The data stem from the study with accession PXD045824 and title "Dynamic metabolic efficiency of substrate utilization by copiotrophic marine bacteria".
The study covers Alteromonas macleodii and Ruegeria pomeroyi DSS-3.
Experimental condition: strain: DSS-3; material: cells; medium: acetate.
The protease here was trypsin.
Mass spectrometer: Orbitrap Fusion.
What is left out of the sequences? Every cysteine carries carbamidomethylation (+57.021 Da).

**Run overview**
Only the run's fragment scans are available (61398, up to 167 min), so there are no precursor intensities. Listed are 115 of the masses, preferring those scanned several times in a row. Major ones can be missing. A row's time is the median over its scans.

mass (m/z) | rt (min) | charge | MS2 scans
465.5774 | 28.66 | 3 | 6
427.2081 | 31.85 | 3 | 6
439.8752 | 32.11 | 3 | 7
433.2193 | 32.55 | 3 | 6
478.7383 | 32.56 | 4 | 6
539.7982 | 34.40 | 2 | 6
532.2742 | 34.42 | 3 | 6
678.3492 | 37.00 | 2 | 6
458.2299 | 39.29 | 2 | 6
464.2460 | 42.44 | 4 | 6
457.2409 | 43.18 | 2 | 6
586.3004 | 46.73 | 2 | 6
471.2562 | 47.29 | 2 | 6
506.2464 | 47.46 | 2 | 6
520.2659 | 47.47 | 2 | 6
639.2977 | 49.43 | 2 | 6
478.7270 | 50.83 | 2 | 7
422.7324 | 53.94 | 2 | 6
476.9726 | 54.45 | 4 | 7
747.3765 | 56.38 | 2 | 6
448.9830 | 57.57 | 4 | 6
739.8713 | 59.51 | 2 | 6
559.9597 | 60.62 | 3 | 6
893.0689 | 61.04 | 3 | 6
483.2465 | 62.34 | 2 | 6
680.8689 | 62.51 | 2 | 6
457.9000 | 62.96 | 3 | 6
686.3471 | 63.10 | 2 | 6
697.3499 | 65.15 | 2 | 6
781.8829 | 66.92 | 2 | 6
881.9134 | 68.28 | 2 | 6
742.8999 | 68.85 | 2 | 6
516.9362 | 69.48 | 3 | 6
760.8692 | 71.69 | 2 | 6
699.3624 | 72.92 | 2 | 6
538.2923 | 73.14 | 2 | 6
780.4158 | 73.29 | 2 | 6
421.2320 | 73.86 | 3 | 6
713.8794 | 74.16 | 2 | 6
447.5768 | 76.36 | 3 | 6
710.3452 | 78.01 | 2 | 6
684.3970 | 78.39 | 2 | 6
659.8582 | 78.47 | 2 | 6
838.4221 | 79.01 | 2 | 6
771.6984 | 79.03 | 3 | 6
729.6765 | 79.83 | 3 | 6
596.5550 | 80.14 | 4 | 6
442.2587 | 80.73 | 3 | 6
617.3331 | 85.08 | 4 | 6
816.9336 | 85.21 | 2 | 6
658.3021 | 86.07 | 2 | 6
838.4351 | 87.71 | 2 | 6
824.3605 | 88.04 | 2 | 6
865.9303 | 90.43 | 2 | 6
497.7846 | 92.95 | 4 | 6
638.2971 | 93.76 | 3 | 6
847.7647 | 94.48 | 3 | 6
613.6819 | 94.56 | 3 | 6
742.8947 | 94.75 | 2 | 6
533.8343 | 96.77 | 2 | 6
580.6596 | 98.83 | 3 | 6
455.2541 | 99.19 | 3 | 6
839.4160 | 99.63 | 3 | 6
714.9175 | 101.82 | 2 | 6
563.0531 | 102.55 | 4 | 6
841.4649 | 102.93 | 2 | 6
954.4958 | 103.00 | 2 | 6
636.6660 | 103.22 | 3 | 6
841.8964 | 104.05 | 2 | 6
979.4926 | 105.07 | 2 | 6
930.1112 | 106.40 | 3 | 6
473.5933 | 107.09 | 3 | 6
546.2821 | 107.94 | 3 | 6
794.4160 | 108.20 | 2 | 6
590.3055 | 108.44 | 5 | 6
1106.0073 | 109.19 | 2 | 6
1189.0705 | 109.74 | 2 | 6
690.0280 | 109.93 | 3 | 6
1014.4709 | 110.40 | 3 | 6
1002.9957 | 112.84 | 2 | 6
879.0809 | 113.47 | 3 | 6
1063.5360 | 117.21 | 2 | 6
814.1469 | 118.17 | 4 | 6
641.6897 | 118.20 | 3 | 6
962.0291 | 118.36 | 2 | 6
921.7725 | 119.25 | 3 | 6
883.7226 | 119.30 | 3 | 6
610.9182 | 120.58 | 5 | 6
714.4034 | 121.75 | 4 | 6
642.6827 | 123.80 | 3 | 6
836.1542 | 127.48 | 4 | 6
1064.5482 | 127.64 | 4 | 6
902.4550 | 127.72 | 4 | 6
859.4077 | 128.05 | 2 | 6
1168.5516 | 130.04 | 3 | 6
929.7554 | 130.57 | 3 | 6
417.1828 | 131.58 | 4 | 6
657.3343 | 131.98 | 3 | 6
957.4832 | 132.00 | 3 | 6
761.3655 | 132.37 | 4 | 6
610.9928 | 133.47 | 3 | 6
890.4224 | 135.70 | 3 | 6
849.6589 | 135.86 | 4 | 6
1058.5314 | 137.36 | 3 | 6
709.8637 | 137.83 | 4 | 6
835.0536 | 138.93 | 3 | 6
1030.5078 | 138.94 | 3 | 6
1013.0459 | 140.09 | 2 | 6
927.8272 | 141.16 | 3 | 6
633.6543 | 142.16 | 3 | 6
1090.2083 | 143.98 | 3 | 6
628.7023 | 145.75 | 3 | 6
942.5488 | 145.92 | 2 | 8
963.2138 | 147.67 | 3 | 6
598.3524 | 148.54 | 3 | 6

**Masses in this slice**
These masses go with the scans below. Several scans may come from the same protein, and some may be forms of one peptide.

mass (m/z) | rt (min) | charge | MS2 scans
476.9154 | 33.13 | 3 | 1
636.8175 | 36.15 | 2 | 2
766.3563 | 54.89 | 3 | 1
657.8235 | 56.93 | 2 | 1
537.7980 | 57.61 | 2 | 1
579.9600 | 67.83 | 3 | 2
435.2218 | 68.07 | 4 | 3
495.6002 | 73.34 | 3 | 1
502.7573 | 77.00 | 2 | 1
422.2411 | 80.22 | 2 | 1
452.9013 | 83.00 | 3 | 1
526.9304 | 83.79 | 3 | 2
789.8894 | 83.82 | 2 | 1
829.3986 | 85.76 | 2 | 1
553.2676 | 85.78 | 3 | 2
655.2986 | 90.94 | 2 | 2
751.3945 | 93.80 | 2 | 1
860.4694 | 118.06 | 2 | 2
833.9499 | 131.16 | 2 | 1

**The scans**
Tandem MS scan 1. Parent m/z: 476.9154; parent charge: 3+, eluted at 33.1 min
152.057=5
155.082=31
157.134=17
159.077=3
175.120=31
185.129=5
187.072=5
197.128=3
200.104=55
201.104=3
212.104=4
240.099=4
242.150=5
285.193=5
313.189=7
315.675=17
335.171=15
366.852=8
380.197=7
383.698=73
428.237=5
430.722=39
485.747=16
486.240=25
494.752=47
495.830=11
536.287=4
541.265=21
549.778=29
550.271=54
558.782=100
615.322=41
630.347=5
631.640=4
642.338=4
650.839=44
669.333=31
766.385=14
Peaks accounted for: internal-AL-CO (157.134); internal-EG-CO (159.077); y1 (175.120); internal-AL (185.129); internal-EG (187.072); b3 (200.104); internal-LQ (242.150); a4 (285.193); b4 (313.189); y7++ (315.675); y8++ (380.197); y4-NH3 (428.237); y9++ (430.722); y10-H2O++ (485.747); y10-NH3++ (486.240); y10++ (494.752); y11-H2O++ (549.778); y11-NH3++ (550.271); y11++ (558.782); y12++ (615.322); y7 (630.347); y13++ (650.839)
Peptide matches:
1) GAALQQTEGGAGGRR | 99%
Source protein: Biopolymer transport protein, ExbD/TolR family (SPO3111, Q5LNU2)

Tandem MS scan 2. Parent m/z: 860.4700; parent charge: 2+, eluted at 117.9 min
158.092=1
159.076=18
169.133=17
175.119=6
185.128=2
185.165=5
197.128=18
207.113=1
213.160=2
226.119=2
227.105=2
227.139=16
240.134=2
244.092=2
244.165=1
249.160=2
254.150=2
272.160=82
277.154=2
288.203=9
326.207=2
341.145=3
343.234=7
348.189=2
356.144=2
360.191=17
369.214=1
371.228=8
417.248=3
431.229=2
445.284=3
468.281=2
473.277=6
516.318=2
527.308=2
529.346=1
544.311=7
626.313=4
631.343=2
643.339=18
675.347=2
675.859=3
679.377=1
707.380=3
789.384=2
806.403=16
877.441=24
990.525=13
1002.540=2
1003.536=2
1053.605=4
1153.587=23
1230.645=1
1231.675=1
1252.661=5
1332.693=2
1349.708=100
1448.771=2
Peaks accounted for: y1-NH3 (158.092); b2 (159.076); internal-VP-CO (169.133); y1 (175.119); internal-AL (185.128); internal-LV-CO (185.165); internal-VP (197.128); internal-LV (213.160); internal-PE (227.105); a3 (244.165); internal-YL-CO (249.160); b3-H2O (254.150); b3 (272.160); internal-YL (277.154); y2 (288.203); a4 (343.234); internal-YLA (348.189); internal-PEE (356.144); internal-PVY (360.191); b4 (371.228); y3 (417.248); b5 (468.281); internal-PVYL (473.277); internal-PVYLA (544.311); y5-NH3 (626.313); y5 (643.339); internal-PVYLAY (707.380); y6-NH3 (789.384); y6 (806.403); y7 (877.441); y8 (990.525); y9 (1153.587); y10 (1252.661); y11-NH3 (1332.693); y11 (1349.708); y12 (1448.771)
Peptide matches:
1) SALVPVYLAYPEELR | 99%
Source protein: Transcriptional regulator, LysR family (SPO1872, Q5LS96)

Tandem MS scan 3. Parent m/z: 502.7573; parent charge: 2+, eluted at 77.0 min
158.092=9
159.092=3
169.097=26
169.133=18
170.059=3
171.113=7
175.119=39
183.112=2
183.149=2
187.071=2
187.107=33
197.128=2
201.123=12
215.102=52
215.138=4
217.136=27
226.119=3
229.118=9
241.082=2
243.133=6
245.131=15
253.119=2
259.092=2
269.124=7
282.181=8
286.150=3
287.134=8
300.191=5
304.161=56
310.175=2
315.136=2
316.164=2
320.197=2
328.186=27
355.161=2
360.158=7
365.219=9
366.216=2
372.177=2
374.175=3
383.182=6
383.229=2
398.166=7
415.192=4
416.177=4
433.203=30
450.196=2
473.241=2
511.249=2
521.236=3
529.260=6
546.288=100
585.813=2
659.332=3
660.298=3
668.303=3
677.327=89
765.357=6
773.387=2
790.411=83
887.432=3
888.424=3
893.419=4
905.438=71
Peaks accounted for: y1-NH3 (158.092); y1 (175.119); a2 (187.107); internal-DL-CO (201.123); b2 (215.102); internal-LE-CO (215.138); internal-LM-CO (217.136); internal-DL (229.118); internal-EE-H2O (241.082); internal-LE (243.133); internal-LM (245.131); internal-EE (259.092); y2-H2O (286.150); y2-NH3 (287.134); a3 (300.191); y2 (304.161); b3-H2O (310.175); b3 (328.186); internal-DLM (360.158); internal-LEE (372.177); internal-MLE (374.175); y3-H2O (415.192); y3-NH3 (416.177); y3 (433.203); internal-DLML (473.241); y4-NH3 (529.260); y4 (546.288); y5-NH3 (660.298); y5 (677.327); y6-NH3 (773.387); y6 (790.411); y7-H2O (887.432); y7 (905.438)
Peptide matches:
1) VDLMLEER | 99%
Source protein: Transcriptional regulator, LysR family (SPO1872, Q5LS96)

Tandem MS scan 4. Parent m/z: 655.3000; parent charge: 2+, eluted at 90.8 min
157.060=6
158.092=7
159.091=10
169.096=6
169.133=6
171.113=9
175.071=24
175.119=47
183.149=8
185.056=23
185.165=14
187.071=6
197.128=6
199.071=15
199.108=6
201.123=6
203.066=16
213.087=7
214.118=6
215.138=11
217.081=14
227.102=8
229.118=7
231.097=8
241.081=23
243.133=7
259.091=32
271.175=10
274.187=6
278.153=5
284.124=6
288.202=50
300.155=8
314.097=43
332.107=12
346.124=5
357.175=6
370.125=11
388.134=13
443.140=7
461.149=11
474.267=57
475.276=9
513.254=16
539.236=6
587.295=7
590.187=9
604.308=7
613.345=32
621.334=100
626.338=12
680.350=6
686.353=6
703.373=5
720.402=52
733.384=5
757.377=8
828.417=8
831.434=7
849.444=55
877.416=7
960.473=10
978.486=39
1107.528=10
Peaks accounted for: y1-NH3 (158.092); a2 (175.071); y1 (175.119); b2-H2O (185.056); internal-GE (187.071); internal-SE-H2O (199.071); internal-EV-CO (201.123); b2 (203.066); internal-EL-CO (215.138); internal-SE (217.081); internal-EV (229.118); internal-EE-CO (231.097); internal-EE-H2O (241.081); internal-EL (243.133); internal-EE (259.091); y2-NH3 (271.175); y2 (288.202); internal-GEL (300.155); b3-H2O (314.097); b3 (332.107); internal-SEE (346.124); internal-EEE-H2O (370.125); internal-EEE (388.134); b4-H2O (443.140); b4 (461.149); y4 (474.267); b5 (590.187); y5-NH3 (604.308); y5 (621.334); y6-NH3 (703.373); y6 (720.402); y7-H2O (831.434); y7 (849.444); y8-H2O (960.473); y8 (978.486); y9 (1107.528)
Peptide matches:
1) DSEEEVFGELR | 99%
Source protein: Transcriptional regulator, LysR family (SPO1872, Q5LS96)
Likely also present: TGWHGIVTGPEAMLSNHR (3+), giving y4 (513.254); b5 (539.236); y5 (626.338); y6 (757.377); y7 (828.417)

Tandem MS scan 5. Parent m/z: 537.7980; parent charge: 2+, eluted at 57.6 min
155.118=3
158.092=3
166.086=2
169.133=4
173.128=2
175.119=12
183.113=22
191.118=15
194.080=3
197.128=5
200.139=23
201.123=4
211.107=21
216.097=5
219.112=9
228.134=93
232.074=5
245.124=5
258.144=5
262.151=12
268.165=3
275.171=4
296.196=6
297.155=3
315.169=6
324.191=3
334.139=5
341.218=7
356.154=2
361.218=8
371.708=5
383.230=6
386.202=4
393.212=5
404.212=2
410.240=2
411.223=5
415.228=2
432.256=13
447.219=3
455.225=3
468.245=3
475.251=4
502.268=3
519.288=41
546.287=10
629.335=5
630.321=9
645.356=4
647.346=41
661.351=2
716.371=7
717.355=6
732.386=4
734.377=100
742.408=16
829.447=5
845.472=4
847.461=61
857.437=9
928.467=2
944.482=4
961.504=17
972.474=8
Peaks accounted for: y1-NH3 (158.092); internal-LS-CO (173.128); y1 (175.119); internal-LS-H2O (183.113); a2 (200.139); internal-LS (201.123); b2-NH3 (211.107); internal-SQ (216.097); b2 (228.134); y2-NH3 (245.124); internal-SAV (258.144); y2 (262.151); y6-H2O++ (315.169); b3-NH3 (324.191); b3 (341.218); y3 (361.218); internal-QSAV (386.202); b4-H2O (410.240); b4-NH3 (411.223); y4-NH3 (415.228); y4 (432.256); y5 (519.288); y6-H2O (629.335); y6-NH3 (630.321); y6 (647.346); y7-H2O (716.371); y7-NH3 (717.355); y7 (734.377); y8-H2O (829.447); y8 (847.461); y9-NH3 (944.482); y9 (961.504)
Peptide matches:
1) LNLSQSAVSR | 99%
Source protein: Transcriptional regulator, LysR family (SPO1872, Q5LS96)
Likely also present: FADPVAAEQK (2+), giving b2 (219.112); y2 (275.171); b3 (334.139); y3 (404.212); y4 (475.251); y5 (546.287); y6 (645.356); y7 (742.408); y8 (857.437); y9 (928.467)

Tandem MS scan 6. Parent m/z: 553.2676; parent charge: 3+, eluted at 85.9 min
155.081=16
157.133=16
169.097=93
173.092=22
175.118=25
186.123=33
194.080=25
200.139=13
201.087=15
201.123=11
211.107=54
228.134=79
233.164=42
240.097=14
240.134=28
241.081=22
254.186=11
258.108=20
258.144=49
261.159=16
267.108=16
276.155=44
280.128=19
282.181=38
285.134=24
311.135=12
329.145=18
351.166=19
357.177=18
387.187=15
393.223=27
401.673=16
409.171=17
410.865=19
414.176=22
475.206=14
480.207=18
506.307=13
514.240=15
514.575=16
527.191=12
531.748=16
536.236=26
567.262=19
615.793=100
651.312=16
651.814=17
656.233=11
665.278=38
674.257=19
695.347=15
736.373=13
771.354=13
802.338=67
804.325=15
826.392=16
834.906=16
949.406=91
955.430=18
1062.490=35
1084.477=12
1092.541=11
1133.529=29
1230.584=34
Peaks accounted for: internal-AP (169.097); internal-EA-CO (173.092); a2 (200.139); internal-EA (201.087); b2-NH3 (211.107); b2 (228.134); internal-IF-CO (233.164); internal-QE-H2O (240.097); internal-APA (240.134); internal-QE (258.108); y2-H2O (258.144); internal-IF (261.159); internal-HE (267.108); y2 (276.155); internal-PAI (282.181); internal-FH (285.134); internal-QEA-H2O (311.135); internal-QEA (329.145); b3 (357.177); y3-H2O (387.187); y6++ (401.673); internal-FHE (414.176); y7++ (475.206); internal-HEME (527.191); y8++ (531.748); y4 (536.236); y9++ (567.262); y10++ (615.793); y11++ (651.312); y11++ M+1 (651.814); y5 (665.278); internal-PAIFHE (695.347); y13-NH3++ (771.354); y6 (802.338); y7 (949.406); y8 (1062.490); y9 (1133.529); y10 (1230.584)
Peptide matches:
1) VQEAPAIFHEMEEK | 99%
Source protein: Protoporphyrinogen IX oxidase (SPO3893, Q5LLM9)

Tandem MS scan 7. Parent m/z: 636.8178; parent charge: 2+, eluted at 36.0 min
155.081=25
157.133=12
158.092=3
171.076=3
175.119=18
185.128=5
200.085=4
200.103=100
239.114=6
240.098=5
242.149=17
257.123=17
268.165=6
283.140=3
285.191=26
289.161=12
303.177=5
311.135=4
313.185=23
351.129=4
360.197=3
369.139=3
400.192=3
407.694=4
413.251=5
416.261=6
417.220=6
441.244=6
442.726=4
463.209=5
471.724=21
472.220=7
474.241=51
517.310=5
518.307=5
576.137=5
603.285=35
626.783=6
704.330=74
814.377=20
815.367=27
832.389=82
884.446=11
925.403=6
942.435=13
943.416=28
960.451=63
Against scan 1, the neutral mass is about 156.10 Da lighter. Recurring here: that scan's b3, b4 and y1. Moved by the same mass: scan 1's y7 to 474.241 (y6 here).
Peaks accounted for: internal-AL-CO (157.133); y1-NH3 (158.092); y1 (175.119); internal-AL (185.128); b3 (200.103); internal-LQ (242.149); internal-QQ (257.123); a4 (285.191); y3 (289.161); b4 (313.185); y4 (360.197); y5-NH3 (400.192); y9-H2O++ (407.694); a5 (413.251); y5 (417.220); b5 (441.244); y10-H2O++ (471.724); y6 (474.241); y7 (603.285); y8 (704.330); y9-H2O (814.377); y9-NH3 (815.367); y9 (832.389); y10-H2O (942.435); y10-NH3 (943.416); y10 (960.451)
Peptide matches:
1) GAALQQTEGGAGGR | 99%
Source protein: Biopolymer transport protein, ExbD/TolR family (SPO3111, Q5LNU2)

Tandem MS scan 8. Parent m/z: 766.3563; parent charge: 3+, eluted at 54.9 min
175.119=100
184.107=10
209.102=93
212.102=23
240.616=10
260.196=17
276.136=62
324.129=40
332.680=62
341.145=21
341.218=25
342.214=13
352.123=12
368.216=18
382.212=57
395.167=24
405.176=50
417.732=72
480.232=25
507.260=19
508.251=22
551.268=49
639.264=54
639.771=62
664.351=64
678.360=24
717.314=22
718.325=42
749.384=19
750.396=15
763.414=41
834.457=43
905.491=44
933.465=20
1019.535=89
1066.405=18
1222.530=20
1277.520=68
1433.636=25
Peaks accounted for: none
Peptide matches: no peptide assigned
Part of the spectrum fits: RAHDALVAANPNECGNCGELK (3+), giving y2 (260.196); b4 (480.232); b5 (551.268); b6 (664.351); b8 (834.457); b9 (905.491); b10 (1019.535); y11 (1277.520)

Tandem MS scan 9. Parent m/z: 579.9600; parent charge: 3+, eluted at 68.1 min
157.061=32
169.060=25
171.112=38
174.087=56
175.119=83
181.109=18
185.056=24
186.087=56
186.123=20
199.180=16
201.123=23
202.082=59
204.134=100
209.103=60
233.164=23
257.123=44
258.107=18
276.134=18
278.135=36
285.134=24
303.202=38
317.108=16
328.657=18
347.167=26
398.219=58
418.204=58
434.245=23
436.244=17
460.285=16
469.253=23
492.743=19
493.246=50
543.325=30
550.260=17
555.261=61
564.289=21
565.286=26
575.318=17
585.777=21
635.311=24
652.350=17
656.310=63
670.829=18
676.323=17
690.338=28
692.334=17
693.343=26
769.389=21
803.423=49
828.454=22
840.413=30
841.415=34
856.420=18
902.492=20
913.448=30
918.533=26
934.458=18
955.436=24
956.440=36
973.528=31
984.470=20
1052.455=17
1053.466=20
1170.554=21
Peaks accounted for: y3++ (174.087); y1 (175.119); a2 (233.164); internal-ADA (258.107); y5++ (278.135); y6++ (328.657); y3 (347.167); b3 (398.219); y4 (418.204); b4 (469.253); y10++ (492.743); y15+++ (493.246); y11++ (550.260); y5 (555.261); y12++ (585.777); y13++ (635.311); y6 (656.310); y14++ (670.829); y7 (769.389); y8 (856.420); y9 (913.448); y12 (1170.554)
Peptide matches:
1) IFHAVADAGSLTHAGDR | 99%
Source protein: Transcriptional regulator, LysR family (SPO1872, Q5LS96)
Likely also present: GQAVLDDTALR (2+), giving b2 (186.087); b3 (257.123); y4 (460.285); y5 (575.318); y6 (690.338); y7 (803.423); y8 (902.492); y9 (973.528)

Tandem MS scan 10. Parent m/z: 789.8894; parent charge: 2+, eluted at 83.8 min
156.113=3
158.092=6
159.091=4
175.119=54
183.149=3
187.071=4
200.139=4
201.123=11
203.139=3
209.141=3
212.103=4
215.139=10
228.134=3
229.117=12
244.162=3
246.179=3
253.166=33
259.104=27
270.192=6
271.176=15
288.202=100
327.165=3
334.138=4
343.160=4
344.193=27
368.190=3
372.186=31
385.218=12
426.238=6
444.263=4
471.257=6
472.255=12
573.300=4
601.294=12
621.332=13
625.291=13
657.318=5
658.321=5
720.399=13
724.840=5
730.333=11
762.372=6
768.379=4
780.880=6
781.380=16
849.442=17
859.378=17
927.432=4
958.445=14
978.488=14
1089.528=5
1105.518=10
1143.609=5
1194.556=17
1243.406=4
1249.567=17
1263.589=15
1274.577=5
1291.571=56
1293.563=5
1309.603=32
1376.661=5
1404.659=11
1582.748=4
Against scan 4, the neutral mass is about 269.18 Da heavier. The peaks in common include scan 4's y1, y2, y5, y6, y7 and y8. Shifted by that mass: scan 4's b2 to 472.255 (b4 here), b3 to 601.294 (b5 here), b4 to 730.333 (b6 here), b5 to 859.378 (b7 here).
Peaks accounted for: y1-NH3 (158.092); y1 (175.119); internal-GE (187.071); internal-EV-CO (201.123); internal-EV (229.117); b2-NH3 (253.166); b2 (270.192); y2-NH3 (271.176); y2 (288.202); internal-FGE (334.138); b3-NH3 (368.190); b3 (385.218); b4 (472.255); a5 (573.300); b5 (601.294); y5 (621.332); y6 (720.399); y12-NH3++ (724.840); b6 (730.333); parent-H2O++ (780.880); parent-NH3++ (781.380); y7 (849.442); b7 (859.378); b8 (958.445); y8 (978.488); y9-H2O (1089.528); b9 (1105.518); y10 (1194.556); a11 (1263.589); b11 (1291.571); y11 (1309.603); a12 (1376.661); b12 (1404.659)
Peptide matches:
1) IRDSEEEVFGELR | 99%
Source protein: Transcriptional regulator, LysR family (SPO1872, Q5LS96)

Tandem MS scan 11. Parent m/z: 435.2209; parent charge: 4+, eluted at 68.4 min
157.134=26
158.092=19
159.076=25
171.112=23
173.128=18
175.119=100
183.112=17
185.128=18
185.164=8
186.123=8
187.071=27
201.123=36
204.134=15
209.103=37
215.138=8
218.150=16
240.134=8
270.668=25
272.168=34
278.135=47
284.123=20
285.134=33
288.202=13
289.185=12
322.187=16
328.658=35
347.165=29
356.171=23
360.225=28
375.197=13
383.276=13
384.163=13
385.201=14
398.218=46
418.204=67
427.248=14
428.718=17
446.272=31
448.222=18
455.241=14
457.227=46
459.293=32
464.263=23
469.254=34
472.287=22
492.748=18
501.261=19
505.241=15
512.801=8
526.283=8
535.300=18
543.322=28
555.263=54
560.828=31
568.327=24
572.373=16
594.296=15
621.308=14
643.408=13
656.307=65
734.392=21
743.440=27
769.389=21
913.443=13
Same neutral mass as scan 9, at another charge and at about the same time. The peaks in common include that scan's y4, y5, y5++, y6, y6++, y7, y9 and y10++.
Peaks accounted for: y1-NH3 (158.092); internal-AD-CO (159.076); internal-AV (171.112); internal-SL-CO (173.128); y1 (175.119); internal-SL-H2O (183.112); internal-AD (187.071); internal-SL (201.123); internal-HA (209.103); internal-LT (215.138); y5++ (278.135); internal-FH (285.134); y6++ (328.658); y3 (347.165); internal-FHA (356.171); y7++ (385.201); b3 (398.218); y4 (418.204); y8++ (428.718); y9-H2O++ (448.222); internal-FHAV (455.241); y9++ (457.227); b4 (469.254); y10++ (492.748); y5 (555.263); b5 (568.327); y6 (656.307); y7 (769.389); y9 (913.443)
Peptide matches:
1) IFHAVADAGSLTHAGDR | 99%
Source protein: Transcriptional regulator, LysR family (SPO1872, Q5LS96)

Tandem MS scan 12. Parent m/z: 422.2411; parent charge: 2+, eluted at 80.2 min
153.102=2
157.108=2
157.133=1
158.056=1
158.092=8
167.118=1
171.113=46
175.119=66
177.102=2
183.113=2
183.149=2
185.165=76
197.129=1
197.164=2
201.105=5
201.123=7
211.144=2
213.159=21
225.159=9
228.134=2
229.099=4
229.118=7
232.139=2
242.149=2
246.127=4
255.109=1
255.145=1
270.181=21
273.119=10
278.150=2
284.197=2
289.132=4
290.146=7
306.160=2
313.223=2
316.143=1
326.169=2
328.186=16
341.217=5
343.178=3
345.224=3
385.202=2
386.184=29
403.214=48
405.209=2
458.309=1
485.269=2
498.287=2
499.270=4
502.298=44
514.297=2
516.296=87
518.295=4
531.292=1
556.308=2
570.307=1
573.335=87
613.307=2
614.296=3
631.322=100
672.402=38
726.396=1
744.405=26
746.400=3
Peaks accounted for: y1-H2O (157.108); y1-NH3 (158.092); y1 (175.119); internal-LP-CO (183.149); a2 (185.165); internal-PM-CO (201.105); internal-LD-CO (201.123); internal-LP (211.144); b2 (213.159); internal-PM (229.099); internal-LD (229.118); y2-NH3 (289.132); y2 (306.160); internal-DLP (326.169); b3 (328.186); y3-H2O (385.202); y3-NH3 (386.184); y3 (403.214); y4-H2O (498.287); y4-NH3 (499.270); y4 (516.296); y5-H2O (613.307); y5-NH3 (614.296); y5 (631.322); y6-H2O (726.396); y6 (744.405)
Peptide matches:
1) VLDLPMR | 99%
Source protein: Transcriptional regulator, LysR family (SPO1872, Q5LS96)
Likely also present: GLVAVLDR (2+), giving b2 (171.113); b3 (270.181); y2 (290.146); b4 (341.217); y4 (502.298); y5 (573.335); y6 (672.402)

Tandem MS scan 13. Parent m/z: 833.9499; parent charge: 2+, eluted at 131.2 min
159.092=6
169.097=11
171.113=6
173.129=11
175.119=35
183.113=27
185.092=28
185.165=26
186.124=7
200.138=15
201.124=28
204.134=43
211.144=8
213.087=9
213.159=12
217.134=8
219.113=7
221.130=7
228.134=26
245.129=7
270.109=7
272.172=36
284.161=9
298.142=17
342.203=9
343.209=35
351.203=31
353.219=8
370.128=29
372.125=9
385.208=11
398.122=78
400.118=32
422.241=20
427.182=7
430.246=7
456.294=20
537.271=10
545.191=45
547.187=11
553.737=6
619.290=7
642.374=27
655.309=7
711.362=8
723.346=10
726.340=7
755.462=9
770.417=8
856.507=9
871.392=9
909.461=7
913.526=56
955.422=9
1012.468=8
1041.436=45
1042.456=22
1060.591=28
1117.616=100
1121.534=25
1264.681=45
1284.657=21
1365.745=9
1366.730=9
Peaks accounted for: W immonium (159.092); internal-AP (169.097); a2 (173.129); y1 (175.119); b2-H2O (183.113); b2 (201.124); y2 (272.172); b3-H2O (284.161); y3 (343.209); b4-H2O (385.208); y4 (456.294); y5 (642.374); y6 (755.462); y7 (856.507); y8 (913.526); y9 (1060.591); y10 (1117.616); y11 (1264.681); y12 (1365.745)
Peptide matches:
1) VTTTFGFGTLWLAPR | 99%
Source protein: Transcriptional regulator, LysR family (SPO1872, Q5LS96)

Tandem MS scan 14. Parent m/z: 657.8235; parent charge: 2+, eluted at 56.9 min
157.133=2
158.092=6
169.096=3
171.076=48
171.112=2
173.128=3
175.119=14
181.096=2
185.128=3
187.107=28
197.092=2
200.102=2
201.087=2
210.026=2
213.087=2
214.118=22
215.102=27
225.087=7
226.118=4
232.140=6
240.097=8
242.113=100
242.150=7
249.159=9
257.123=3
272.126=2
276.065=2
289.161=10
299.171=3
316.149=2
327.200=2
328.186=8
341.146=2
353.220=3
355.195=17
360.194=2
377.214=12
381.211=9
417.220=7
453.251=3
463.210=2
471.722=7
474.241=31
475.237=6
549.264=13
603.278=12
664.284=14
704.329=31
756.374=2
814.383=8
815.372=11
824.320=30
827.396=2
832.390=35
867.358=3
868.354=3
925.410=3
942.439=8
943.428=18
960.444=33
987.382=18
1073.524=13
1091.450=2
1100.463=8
Relative to scan 7, the neutral mass is about 42.01 Da heavier. The peaks in common include scan 7's y3, y4, y5, y6, y7, y8, y9 and y10. Moved by the same mass: scan 7's b3 to 242.113, b4 to 355.195.
Peaks accounted for: internal-AL-CO (157.133); y1-NH3 (158.092); b2 (171.076); y1 (175.119); internal-AL (185.128); a3 (214.118); y2 (232.140); b3 (242.113); internal-LQ (242.150); internal-QQ (257.123); y3 (289.161); a4 (327.200); b4 (355.195); y4 (360.194); y5 (417.220); y10-H2O++ (471.722); y6 (474.241); y7 (603.278); y8 (704.329); y9-H2O (814.383); y9-NH3 (815.372); y9 (832.390); y10-H2O (942.439); y10-NH3 (943.428); y10 (960.444); y11 (1073.524)
Peptide matches:
1) (ac)-GAALQQTEGGAGGR | 99%
Source protein: Biopolymer transport protein, ExbD/TolR family (SPO3111, Q5LNU2)
Likely also present: DVLYCDGDTTR (2+), giving b2 (215.102); b3 (328.186); y3 (377.214); y5 (549.264); y6 (664.284); y7 (824.320); y8 (987.382); y9 (1100.463)

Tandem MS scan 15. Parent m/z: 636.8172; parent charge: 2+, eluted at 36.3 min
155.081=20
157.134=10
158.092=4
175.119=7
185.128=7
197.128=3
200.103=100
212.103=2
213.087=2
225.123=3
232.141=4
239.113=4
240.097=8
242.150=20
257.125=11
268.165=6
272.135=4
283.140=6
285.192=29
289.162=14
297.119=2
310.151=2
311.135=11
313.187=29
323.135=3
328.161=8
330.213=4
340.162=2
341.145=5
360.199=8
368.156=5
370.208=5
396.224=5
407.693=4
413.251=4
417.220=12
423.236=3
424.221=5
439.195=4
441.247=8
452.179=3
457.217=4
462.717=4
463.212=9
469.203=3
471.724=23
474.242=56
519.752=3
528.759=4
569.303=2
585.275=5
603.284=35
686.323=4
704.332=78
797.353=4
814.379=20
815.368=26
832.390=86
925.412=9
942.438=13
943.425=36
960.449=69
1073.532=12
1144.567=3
The same precursor as scan 7 and at about the same time. The peaks in common include scan 7's y3, y4, y5, y6, y7, y8, y9 and y10.
Peaks accounted for: internal-AL-CO (157.134); y1-NH3 (158.092); y1 (175.119); internal-AL (185.128); b3 (200.103); y2 (232.141); internal-LQ (242.150); internal-QQ (257.125); y3-NH3 (272.135); a4 (285.192); y3 (289.162); b4 (313.187); y4 (360.199); internal-LQQ (370.208); y9-H2O++ (407.693); a5 (413.251); y5 (417.220); b5-H2O (423.236); b5-NH3 (424.221); b5 (441.247); y6-NH3 (457.217); y10-H2O++ (471.724); y6 (474.242); y11-NH3++ (528.759); b6 (569.303); y7-H2O (585.275); y7 (603.284); y8-H2O (686.323); y8 (704.332); y9-H2O (814.379); y9-NH3 (815.368); y9 (832.390); y10-H2O (942.438); y10-NH3 (943.425); y10 (960.449); y11 (1073.532); y12 (1144.567)
Peptide matches:
1) GAALQQTEGGAGGR | 99%
Source protein: Biopolymer transport protein, ExbD/TolR family (SPO3111, Q5LNU2)

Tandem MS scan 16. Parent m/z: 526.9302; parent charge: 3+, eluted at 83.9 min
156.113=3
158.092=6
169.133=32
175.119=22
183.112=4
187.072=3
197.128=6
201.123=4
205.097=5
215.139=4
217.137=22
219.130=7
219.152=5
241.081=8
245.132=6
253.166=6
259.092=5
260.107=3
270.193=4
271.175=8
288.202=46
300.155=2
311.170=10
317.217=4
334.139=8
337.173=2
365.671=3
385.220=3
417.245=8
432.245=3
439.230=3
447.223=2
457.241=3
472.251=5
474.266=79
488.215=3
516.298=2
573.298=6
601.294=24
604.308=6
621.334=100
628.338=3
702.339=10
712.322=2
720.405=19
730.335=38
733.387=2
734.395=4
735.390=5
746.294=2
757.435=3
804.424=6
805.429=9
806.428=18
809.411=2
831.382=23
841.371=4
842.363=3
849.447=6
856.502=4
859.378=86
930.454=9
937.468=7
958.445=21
Same neutral mass as scan 10, in a different charge state and at about the same time. The peaks in common include that scan's b6, b7, b8, y1, y2, y5, y6 and y7.
Peaks accounted for: y1-NH3 (158.092); y1 (175.119); internal-GE (187.072); internal-FG (205.097); internal-EE-H2O (241.081); b2-NH3 (253.166); internal-EE (259.092); b2 (270.193); y2-NH3 (271.175); y2 (288.202); internal-GEL (300.155); y5++ (311.170); internal-FGE (334.139); b6++ (365.671); b3 (385.220); y3 (417.245); internal-FGEL (447.223); y4-NH3 (457.241); b4 (472.251); y4 (474.266); a5 (573.298); b5 (601.294); y5-NH3 (604.308); y5 (621.334); a6 (702.339); b6-H2O (712.322); y6 (720.405); b6 (730.335); a7 (831.382); b7-H2O (841.371); y7 (849.447); b7 (859.378); a8 (930.454); b8 (958.445)
Peptide matches:
1) IRDSEEEVFGELR | 99%
Source protein: Transcriptional regulator, LysR family (SPO1872, Q5LS96)

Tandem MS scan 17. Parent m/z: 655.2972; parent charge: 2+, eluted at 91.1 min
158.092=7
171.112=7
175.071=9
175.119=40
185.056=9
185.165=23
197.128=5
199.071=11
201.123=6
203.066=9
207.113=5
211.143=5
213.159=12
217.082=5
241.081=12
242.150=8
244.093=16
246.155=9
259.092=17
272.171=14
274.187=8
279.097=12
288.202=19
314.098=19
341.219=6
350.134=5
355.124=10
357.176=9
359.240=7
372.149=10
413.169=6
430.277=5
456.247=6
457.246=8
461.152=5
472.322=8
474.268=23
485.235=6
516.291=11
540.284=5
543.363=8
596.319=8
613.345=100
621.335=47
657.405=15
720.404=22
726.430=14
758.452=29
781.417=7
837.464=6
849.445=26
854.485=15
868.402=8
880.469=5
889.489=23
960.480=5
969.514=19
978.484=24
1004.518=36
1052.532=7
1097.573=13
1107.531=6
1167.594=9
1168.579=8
The same precursor as scan 4 and at about the same time. Recurring here: scan 4's y1, y2, y4, y5, y6, y7, y8 and y9.
Peaks accounted for: y1-NH3 (158.092); a2 (175.071); y1 (175.119); b2-H2O (185.056); b2 (203.066); y2 (288.202); b3-H2O (314.098); b4 (461.152); y4 (474.268); y5 (621.335); y6 (720.404); y7 (849.445); y8-H2O (960.480); y8 (978.484); y9 (1107.531)
Peptide matches:
1) DSEEEVFGELR | 99%
Source protein: Transcriptional regulator, LysR family (SPO1872, Q5LS96)
Likely also present: VLQDQLPPFPR (2+), giving b2 (213.159); y2 (272.171); b3 (341.219); b4 (456.247); y4 (516.291); y5 (613.345); y6 (726.430); y7 (854.485); y8 (969.514); y9 (1097.573)

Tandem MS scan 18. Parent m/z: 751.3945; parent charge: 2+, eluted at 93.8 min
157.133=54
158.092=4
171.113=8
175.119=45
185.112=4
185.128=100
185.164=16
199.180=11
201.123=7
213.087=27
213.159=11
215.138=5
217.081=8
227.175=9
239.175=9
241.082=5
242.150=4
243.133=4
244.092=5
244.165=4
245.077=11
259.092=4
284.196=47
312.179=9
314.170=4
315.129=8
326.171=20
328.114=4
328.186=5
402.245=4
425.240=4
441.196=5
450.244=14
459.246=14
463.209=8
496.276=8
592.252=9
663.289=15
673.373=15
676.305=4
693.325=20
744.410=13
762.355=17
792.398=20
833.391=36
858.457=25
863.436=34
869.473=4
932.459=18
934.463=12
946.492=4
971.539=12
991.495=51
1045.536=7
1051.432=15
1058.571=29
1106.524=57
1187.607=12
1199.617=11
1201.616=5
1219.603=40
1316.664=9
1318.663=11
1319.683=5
Peaks accounted for: a2 (157.133); y1-NH3 (158.092); y1 (175.119); b2 (185.128); y2 (312.179); b3 (314.170); y3 (459.246); y5 (673.373); y6 (744.410); y7 (858.457); y8 (971.539); y9 (1058.571); y10 (1187.607); y11 (1316.664)
Peptide matches:
1) ALEESLNATLFHR selected as M+1 | 99%
Source protein: Transcriptional regulator, LysR family (SPO1872, Q5LS96)

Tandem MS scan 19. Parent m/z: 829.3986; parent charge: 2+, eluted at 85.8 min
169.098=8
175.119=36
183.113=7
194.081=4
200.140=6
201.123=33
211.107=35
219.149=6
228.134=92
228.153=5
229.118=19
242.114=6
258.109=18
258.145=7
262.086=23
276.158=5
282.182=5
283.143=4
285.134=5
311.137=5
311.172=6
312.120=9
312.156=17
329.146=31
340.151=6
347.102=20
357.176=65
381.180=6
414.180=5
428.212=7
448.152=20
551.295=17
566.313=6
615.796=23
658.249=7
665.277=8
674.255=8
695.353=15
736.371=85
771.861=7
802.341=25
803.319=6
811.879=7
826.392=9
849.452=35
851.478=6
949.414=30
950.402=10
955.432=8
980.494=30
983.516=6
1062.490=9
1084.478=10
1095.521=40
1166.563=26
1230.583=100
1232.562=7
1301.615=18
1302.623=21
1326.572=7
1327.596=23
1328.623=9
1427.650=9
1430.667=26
Same neutral mass as scan 6, in a different charge state and at about the same time. Recurring here: that scan's b3, y2, y5, y6, y7, y8, y10 and y10++.
Peaks accounted for: a2 (200.140); b2-NH3 (211.107); b2 (228.134); y2-H2O (258.145); y2 (276.158); internal-PAI (282.182); internal-QEA-H2O (311.137); internal-QEA (329.146); b3-NH3 (340.151); b3 (357.176); internal-FHE (414.180); b4 (428.212); y10++ (615.796); y5 (665.277); internal-PAIFHE (695.353); y6 (802.341); y7 (949.414); y8 (1062.490); y10 (1230.583); y11 (1301.615); y11 M+1 (1302.623); y12 (1430.667)
Peptide matches:
1) VQEAPAIFHEMEEK | 99%
Source protein: Protoporphyrinogen IX oxidase (SPO3893, Q5LLM9)
Likely also present: EVTCADMIGQSAAFR (2+), giving y1 (175.119); b2 (229.118); y5 (551.295); y7 (736.371); y8 (849.452); y9 (980.494); y10 (1095.521); y11 (1166.563); y13 (1427.650)

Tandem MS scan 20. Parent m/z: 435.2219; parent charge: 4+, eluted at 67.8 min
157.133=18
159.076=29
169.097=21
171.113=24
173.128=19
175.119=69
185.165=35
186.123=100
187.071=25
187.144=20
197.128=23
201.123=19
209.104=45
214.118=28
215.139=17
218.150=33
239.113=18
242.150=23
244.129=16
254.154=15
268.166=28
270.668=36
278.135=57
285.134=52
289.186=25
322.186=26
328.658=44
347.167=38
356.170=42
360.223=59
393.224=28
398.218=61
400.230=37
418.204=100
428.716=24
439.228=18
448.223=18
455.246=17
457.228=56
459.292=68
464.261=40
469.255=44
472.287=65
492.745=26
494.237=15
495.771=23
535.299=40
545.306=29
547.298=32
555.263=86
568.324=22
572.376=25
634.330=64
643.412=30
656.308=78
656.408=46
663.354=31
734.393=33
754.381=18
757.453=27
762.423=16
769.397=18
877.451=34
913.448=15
Same neutral mass as scan 9, at another charge and at about the same time. Shared peaks include scan 9's y4, y5, y5++, y6, y6++, y7, y9 and y10++.
Peaks accounted for: y1 (175.119); internal-AVA (242.150); y5++ (278.135); y6++ (328.658); y3 (347.167); internal-FHA (356.170); b3 (398.218); y4 (418.204); y8++ (428.716); internal-SLTH (439.228); y9-H2O++ (448.223); y9++ (457.228); b4 (469.255); y10++ (492.745); y5 (555.263); b5 (568.324); y6 (656.308); b7 (754.381); y7 (769.397); y9 (913.448)
Peptide matches:
1) IFHAVADAGSLTHAGDR | 99%
Source protein: Transcriptional regulator, LysR family (SPO1872, Q5LS96)
Likely also present: NVVLDKSFGAPR (3+), giving b2 (214.118); y4 (400.230); y5 (547.298); y6 (634.330); y7 (762.423); y8 (877.451)

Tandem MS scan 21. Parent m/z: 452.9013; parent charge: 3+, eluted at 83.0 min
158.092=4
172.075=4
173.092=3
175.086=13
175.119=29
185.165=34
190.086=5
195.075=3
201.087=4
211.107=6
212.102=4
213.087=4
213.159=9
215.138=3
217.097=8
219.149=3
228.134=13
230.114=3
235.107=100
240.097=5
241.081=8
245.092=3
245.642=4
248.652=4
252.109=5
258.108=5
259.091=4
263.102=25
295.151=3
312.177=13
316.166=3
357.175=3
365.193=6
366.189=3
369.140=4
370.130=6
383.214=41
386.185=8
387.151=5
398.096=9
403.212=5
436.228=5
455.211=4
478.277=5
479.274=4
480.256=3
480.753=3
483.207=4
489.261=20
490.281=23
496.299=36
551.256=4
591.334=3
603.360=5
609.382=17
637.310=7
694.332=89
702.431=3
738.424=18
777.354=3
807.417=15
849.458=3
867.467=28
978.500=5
Peaks accounted for: y1-NH3 (158.092); y1 (175.119); internal-VQ (228.134); internal-QE-CO (230.114); a2 (235.107); internal-QE-H2O (240.097); internal-EE-H2O (241.081); b2-H2O (245.092); y4++ (248.652); internal-QE (258.108); internal-EE (259.091); b2 (263.102); y2-NH3 (295.151); y2 (312.177); internal-VQE (357.175); y3-NH3 (366.189); internal-QEE-H2O (369.140); y3 (383.214); internal-QEE (387.151); y4-NH3 (479.274); y8-H2O++ (489.261); y4 (496.299); y5 (609.382); y6 (738.424); y7-H2O (849.458); y7 (867.467); y8-NH3 (978.500)
Peptide matches:
1) DFVQEEIIAHR | 99%
Source protein: Transcriptional regulator, LysR family (SPO1872, Q5LS96)

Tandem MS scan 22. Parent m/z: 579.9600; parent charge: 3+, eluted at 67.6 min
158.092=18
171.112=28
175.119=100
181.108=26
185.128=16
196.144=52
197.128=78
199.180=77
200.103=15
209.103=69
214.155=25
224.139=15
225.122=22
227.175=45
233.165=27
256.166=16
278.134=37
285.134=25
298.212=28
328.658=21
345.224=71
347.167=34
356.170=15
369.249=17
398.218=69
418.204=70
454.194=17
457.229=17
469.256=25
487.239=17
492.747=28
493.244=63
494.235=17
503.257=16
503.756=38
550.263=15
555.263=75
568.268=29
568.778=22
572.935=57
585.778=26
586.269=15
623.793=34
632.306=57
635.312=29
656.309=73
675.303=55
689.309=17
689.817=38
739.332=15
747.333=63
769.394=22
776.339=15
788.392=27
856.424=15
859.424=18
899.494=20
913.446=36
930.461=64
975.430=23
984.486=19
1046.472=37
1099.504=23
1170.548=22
The same precursor as scan 9 and at about the same time. The peaks in common include scan 9's y8, y9, y10++, y11++, y12, y12++, y13++ and y15+++.
Peaks accounted for: y1-NH3 (158.092); y1 (175.119); a2 (233.165); y5++ (278.134); y6++ (328.658); y3 (347.167); internal-FHA (356.170); b3 (398.218); y4 (418.204); y9++ (457.229); b4 (469.256); y10++ (492.747); y15+++ (493.244); y11++ (550.263); y5 (555.263); y12++ (585.778); y13++ (635.312); y6 (656.309); y7 (769.394); y8 (856.424); y9 (913.446); y10 (984.486); y11 (1099.504); y12 (1170.548)
Peptide matches:
1) IFHAVADAGSLTHAGDR | 99%
Source protein: Transcriptional regulator, LysR family (SPO1872, Q5LS96)

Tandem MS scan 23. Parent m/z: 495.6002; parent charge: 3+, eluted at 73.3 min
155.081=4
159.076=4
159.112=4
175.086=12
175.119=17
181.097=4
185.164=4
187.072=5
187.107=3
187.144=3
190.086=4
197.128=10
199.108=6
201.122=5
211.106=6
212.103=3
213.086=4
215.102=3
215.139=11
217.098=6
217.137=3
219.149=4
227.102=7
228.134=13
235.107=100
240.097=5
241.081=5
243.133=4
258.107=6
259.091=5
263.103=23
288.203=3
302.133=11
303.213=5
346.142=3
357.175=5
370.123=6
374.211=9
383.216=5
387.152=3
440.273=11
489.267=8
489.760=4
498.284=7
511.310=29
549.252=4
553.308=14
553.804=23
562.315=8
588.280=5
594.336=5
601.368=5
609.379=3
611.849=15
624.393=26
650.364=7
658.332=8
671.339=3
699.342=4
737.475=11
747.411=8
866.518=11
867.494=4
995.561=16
Against scan 21, this peptide measures about 128.10 Da heavier. The peaks in common include that scan's b2. Shifted by that mass: scan 21's y1 to 303.213 (y2 here), y2 to 440.273 (y3 here), y3 to 511.310 (y4 here), y4 to 624.393 (y5 here), y5 to 737.475 (y6 here).
Peaks accounted for: internal-EI-CO (215.139); internal-VQ (228.134); a2 (235.107); internal-QE-H2O (240.097); internal-EE-H2O (241.081); internal-EI (243.133); internal-QE (258.107); internal-EE (259.091); b2 (263.103); y2 (303.213); internal-VQE (357.175); internal-QEE (387.152); y3 (440.273); y8++ (498.284); y4 (511.310); y9-H2O++ (553.308); y9-NH3++ (553.804); y9++ (562.315); y10++ (611.849); y5 (624.393); y6 (737.475); y7 (866.518); y8 (995.561)
Peptide matches:
1) DFVQEEIIAHRK | 99%
Source protein: Transcriptional regulator, LysR family (SPO1872, Q5LS96)

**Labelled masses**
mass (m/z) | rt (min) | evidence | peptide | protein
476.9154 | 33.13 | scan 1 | GAALQQTEGGAGGRR | Biopolymer transport protein, ExbD/TolR family (Q5LNU2)
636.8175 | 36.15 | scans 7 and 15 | GAALQQTEGGAGGR | Biopolymer transport protein, ExbD/TolR family (Q5LNU2)
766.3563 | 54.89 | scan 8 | unassigned | -
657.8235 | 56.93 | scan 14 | (ac)-GAALQQTEGGAGGR | Biopolymer transport protein, ExbD/TolR family (Q5LNU2)
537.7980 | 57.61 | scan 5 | LNLSQSAVSR | Transcriptional regulator, LysR family (Q5LS96)
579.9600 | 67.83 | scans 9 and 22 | IFHAVADAGSLTHAGDR | Transcriptional regulator, LysR family (Q5LS96)
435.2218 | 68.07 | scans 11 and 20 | IFHAVADAGSLTHAGDR | Transcriptional regulator, LysR family (Q5LS96)
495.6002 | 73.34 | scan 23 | DFVQEEIIAHRK | Transcriptional regulator, LysR family (Q5LS96)
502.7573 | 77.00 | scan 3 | VDLMLEER | Transcriptional regulator, LysR family (Q5LS96)
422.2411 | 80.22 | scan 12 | VLDLPMR | Transcriptional regulator, LysR family (Q5LS96)
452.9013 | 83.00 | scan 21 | DFVQEEIIAHR | Transcriptional regulator, LysR family (Q5LS96)
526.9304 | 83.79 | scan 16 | IRDSEEEVFGELR | Transcriptional regulator, LysR family (Q5LS96)
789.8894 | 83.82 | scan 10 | IRDSEEEVFGELR | Transcriptional regulator, LysR family (Q5LS96)
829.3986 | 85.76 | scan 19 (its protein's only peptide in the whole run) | VQEAPAIFHEMEEK | Protoporphyrinogen IX oxidase (Q5LLM9) (rests on one peptide)
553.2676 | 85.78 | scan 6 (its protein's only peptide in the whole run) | VQEAPAIFHEMEEK | Protoporphyrinogen IX oxidase (Q5LLM9) (rests on one peptide)
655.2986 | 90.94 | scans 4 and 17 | DSEEEVFGELR | Transcriptional regulator, LysR family (Q5LS96)
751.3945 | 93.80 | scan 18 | ALEESLNATLFHR selected as M+1 | Transcriptional regulator, LysR family (Q5LS96)
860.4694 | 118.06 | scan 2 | SALVPVYLAYPEELR | Transcriptional regulator, LysR family (Q5LS96)
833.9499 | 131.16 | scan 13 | VTTTFGFGTLWLAPR | Transcriptional regulator, LysR family (Q5LS96)

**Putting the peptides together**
- Scans 1, 7, 14 and 15: 2 peptides of Biopolymer transport protein, ExbD/TolR family (SPO3111, Q5LNU2). These scans cover residues 2-16 of its 159 residues.
- Scans 2, 3, 4, 5, 9, 10, 11, 12, 13, 16, 17, 18, 20, 21, 22 and 23: 11 peptides of Transcriptional regulator, LysR family (SPO1872, Q5LS96). These scans cover residues 18-44, 48-60, 92-119, 132-146, 268-282 and 292-303 of its 311 residues.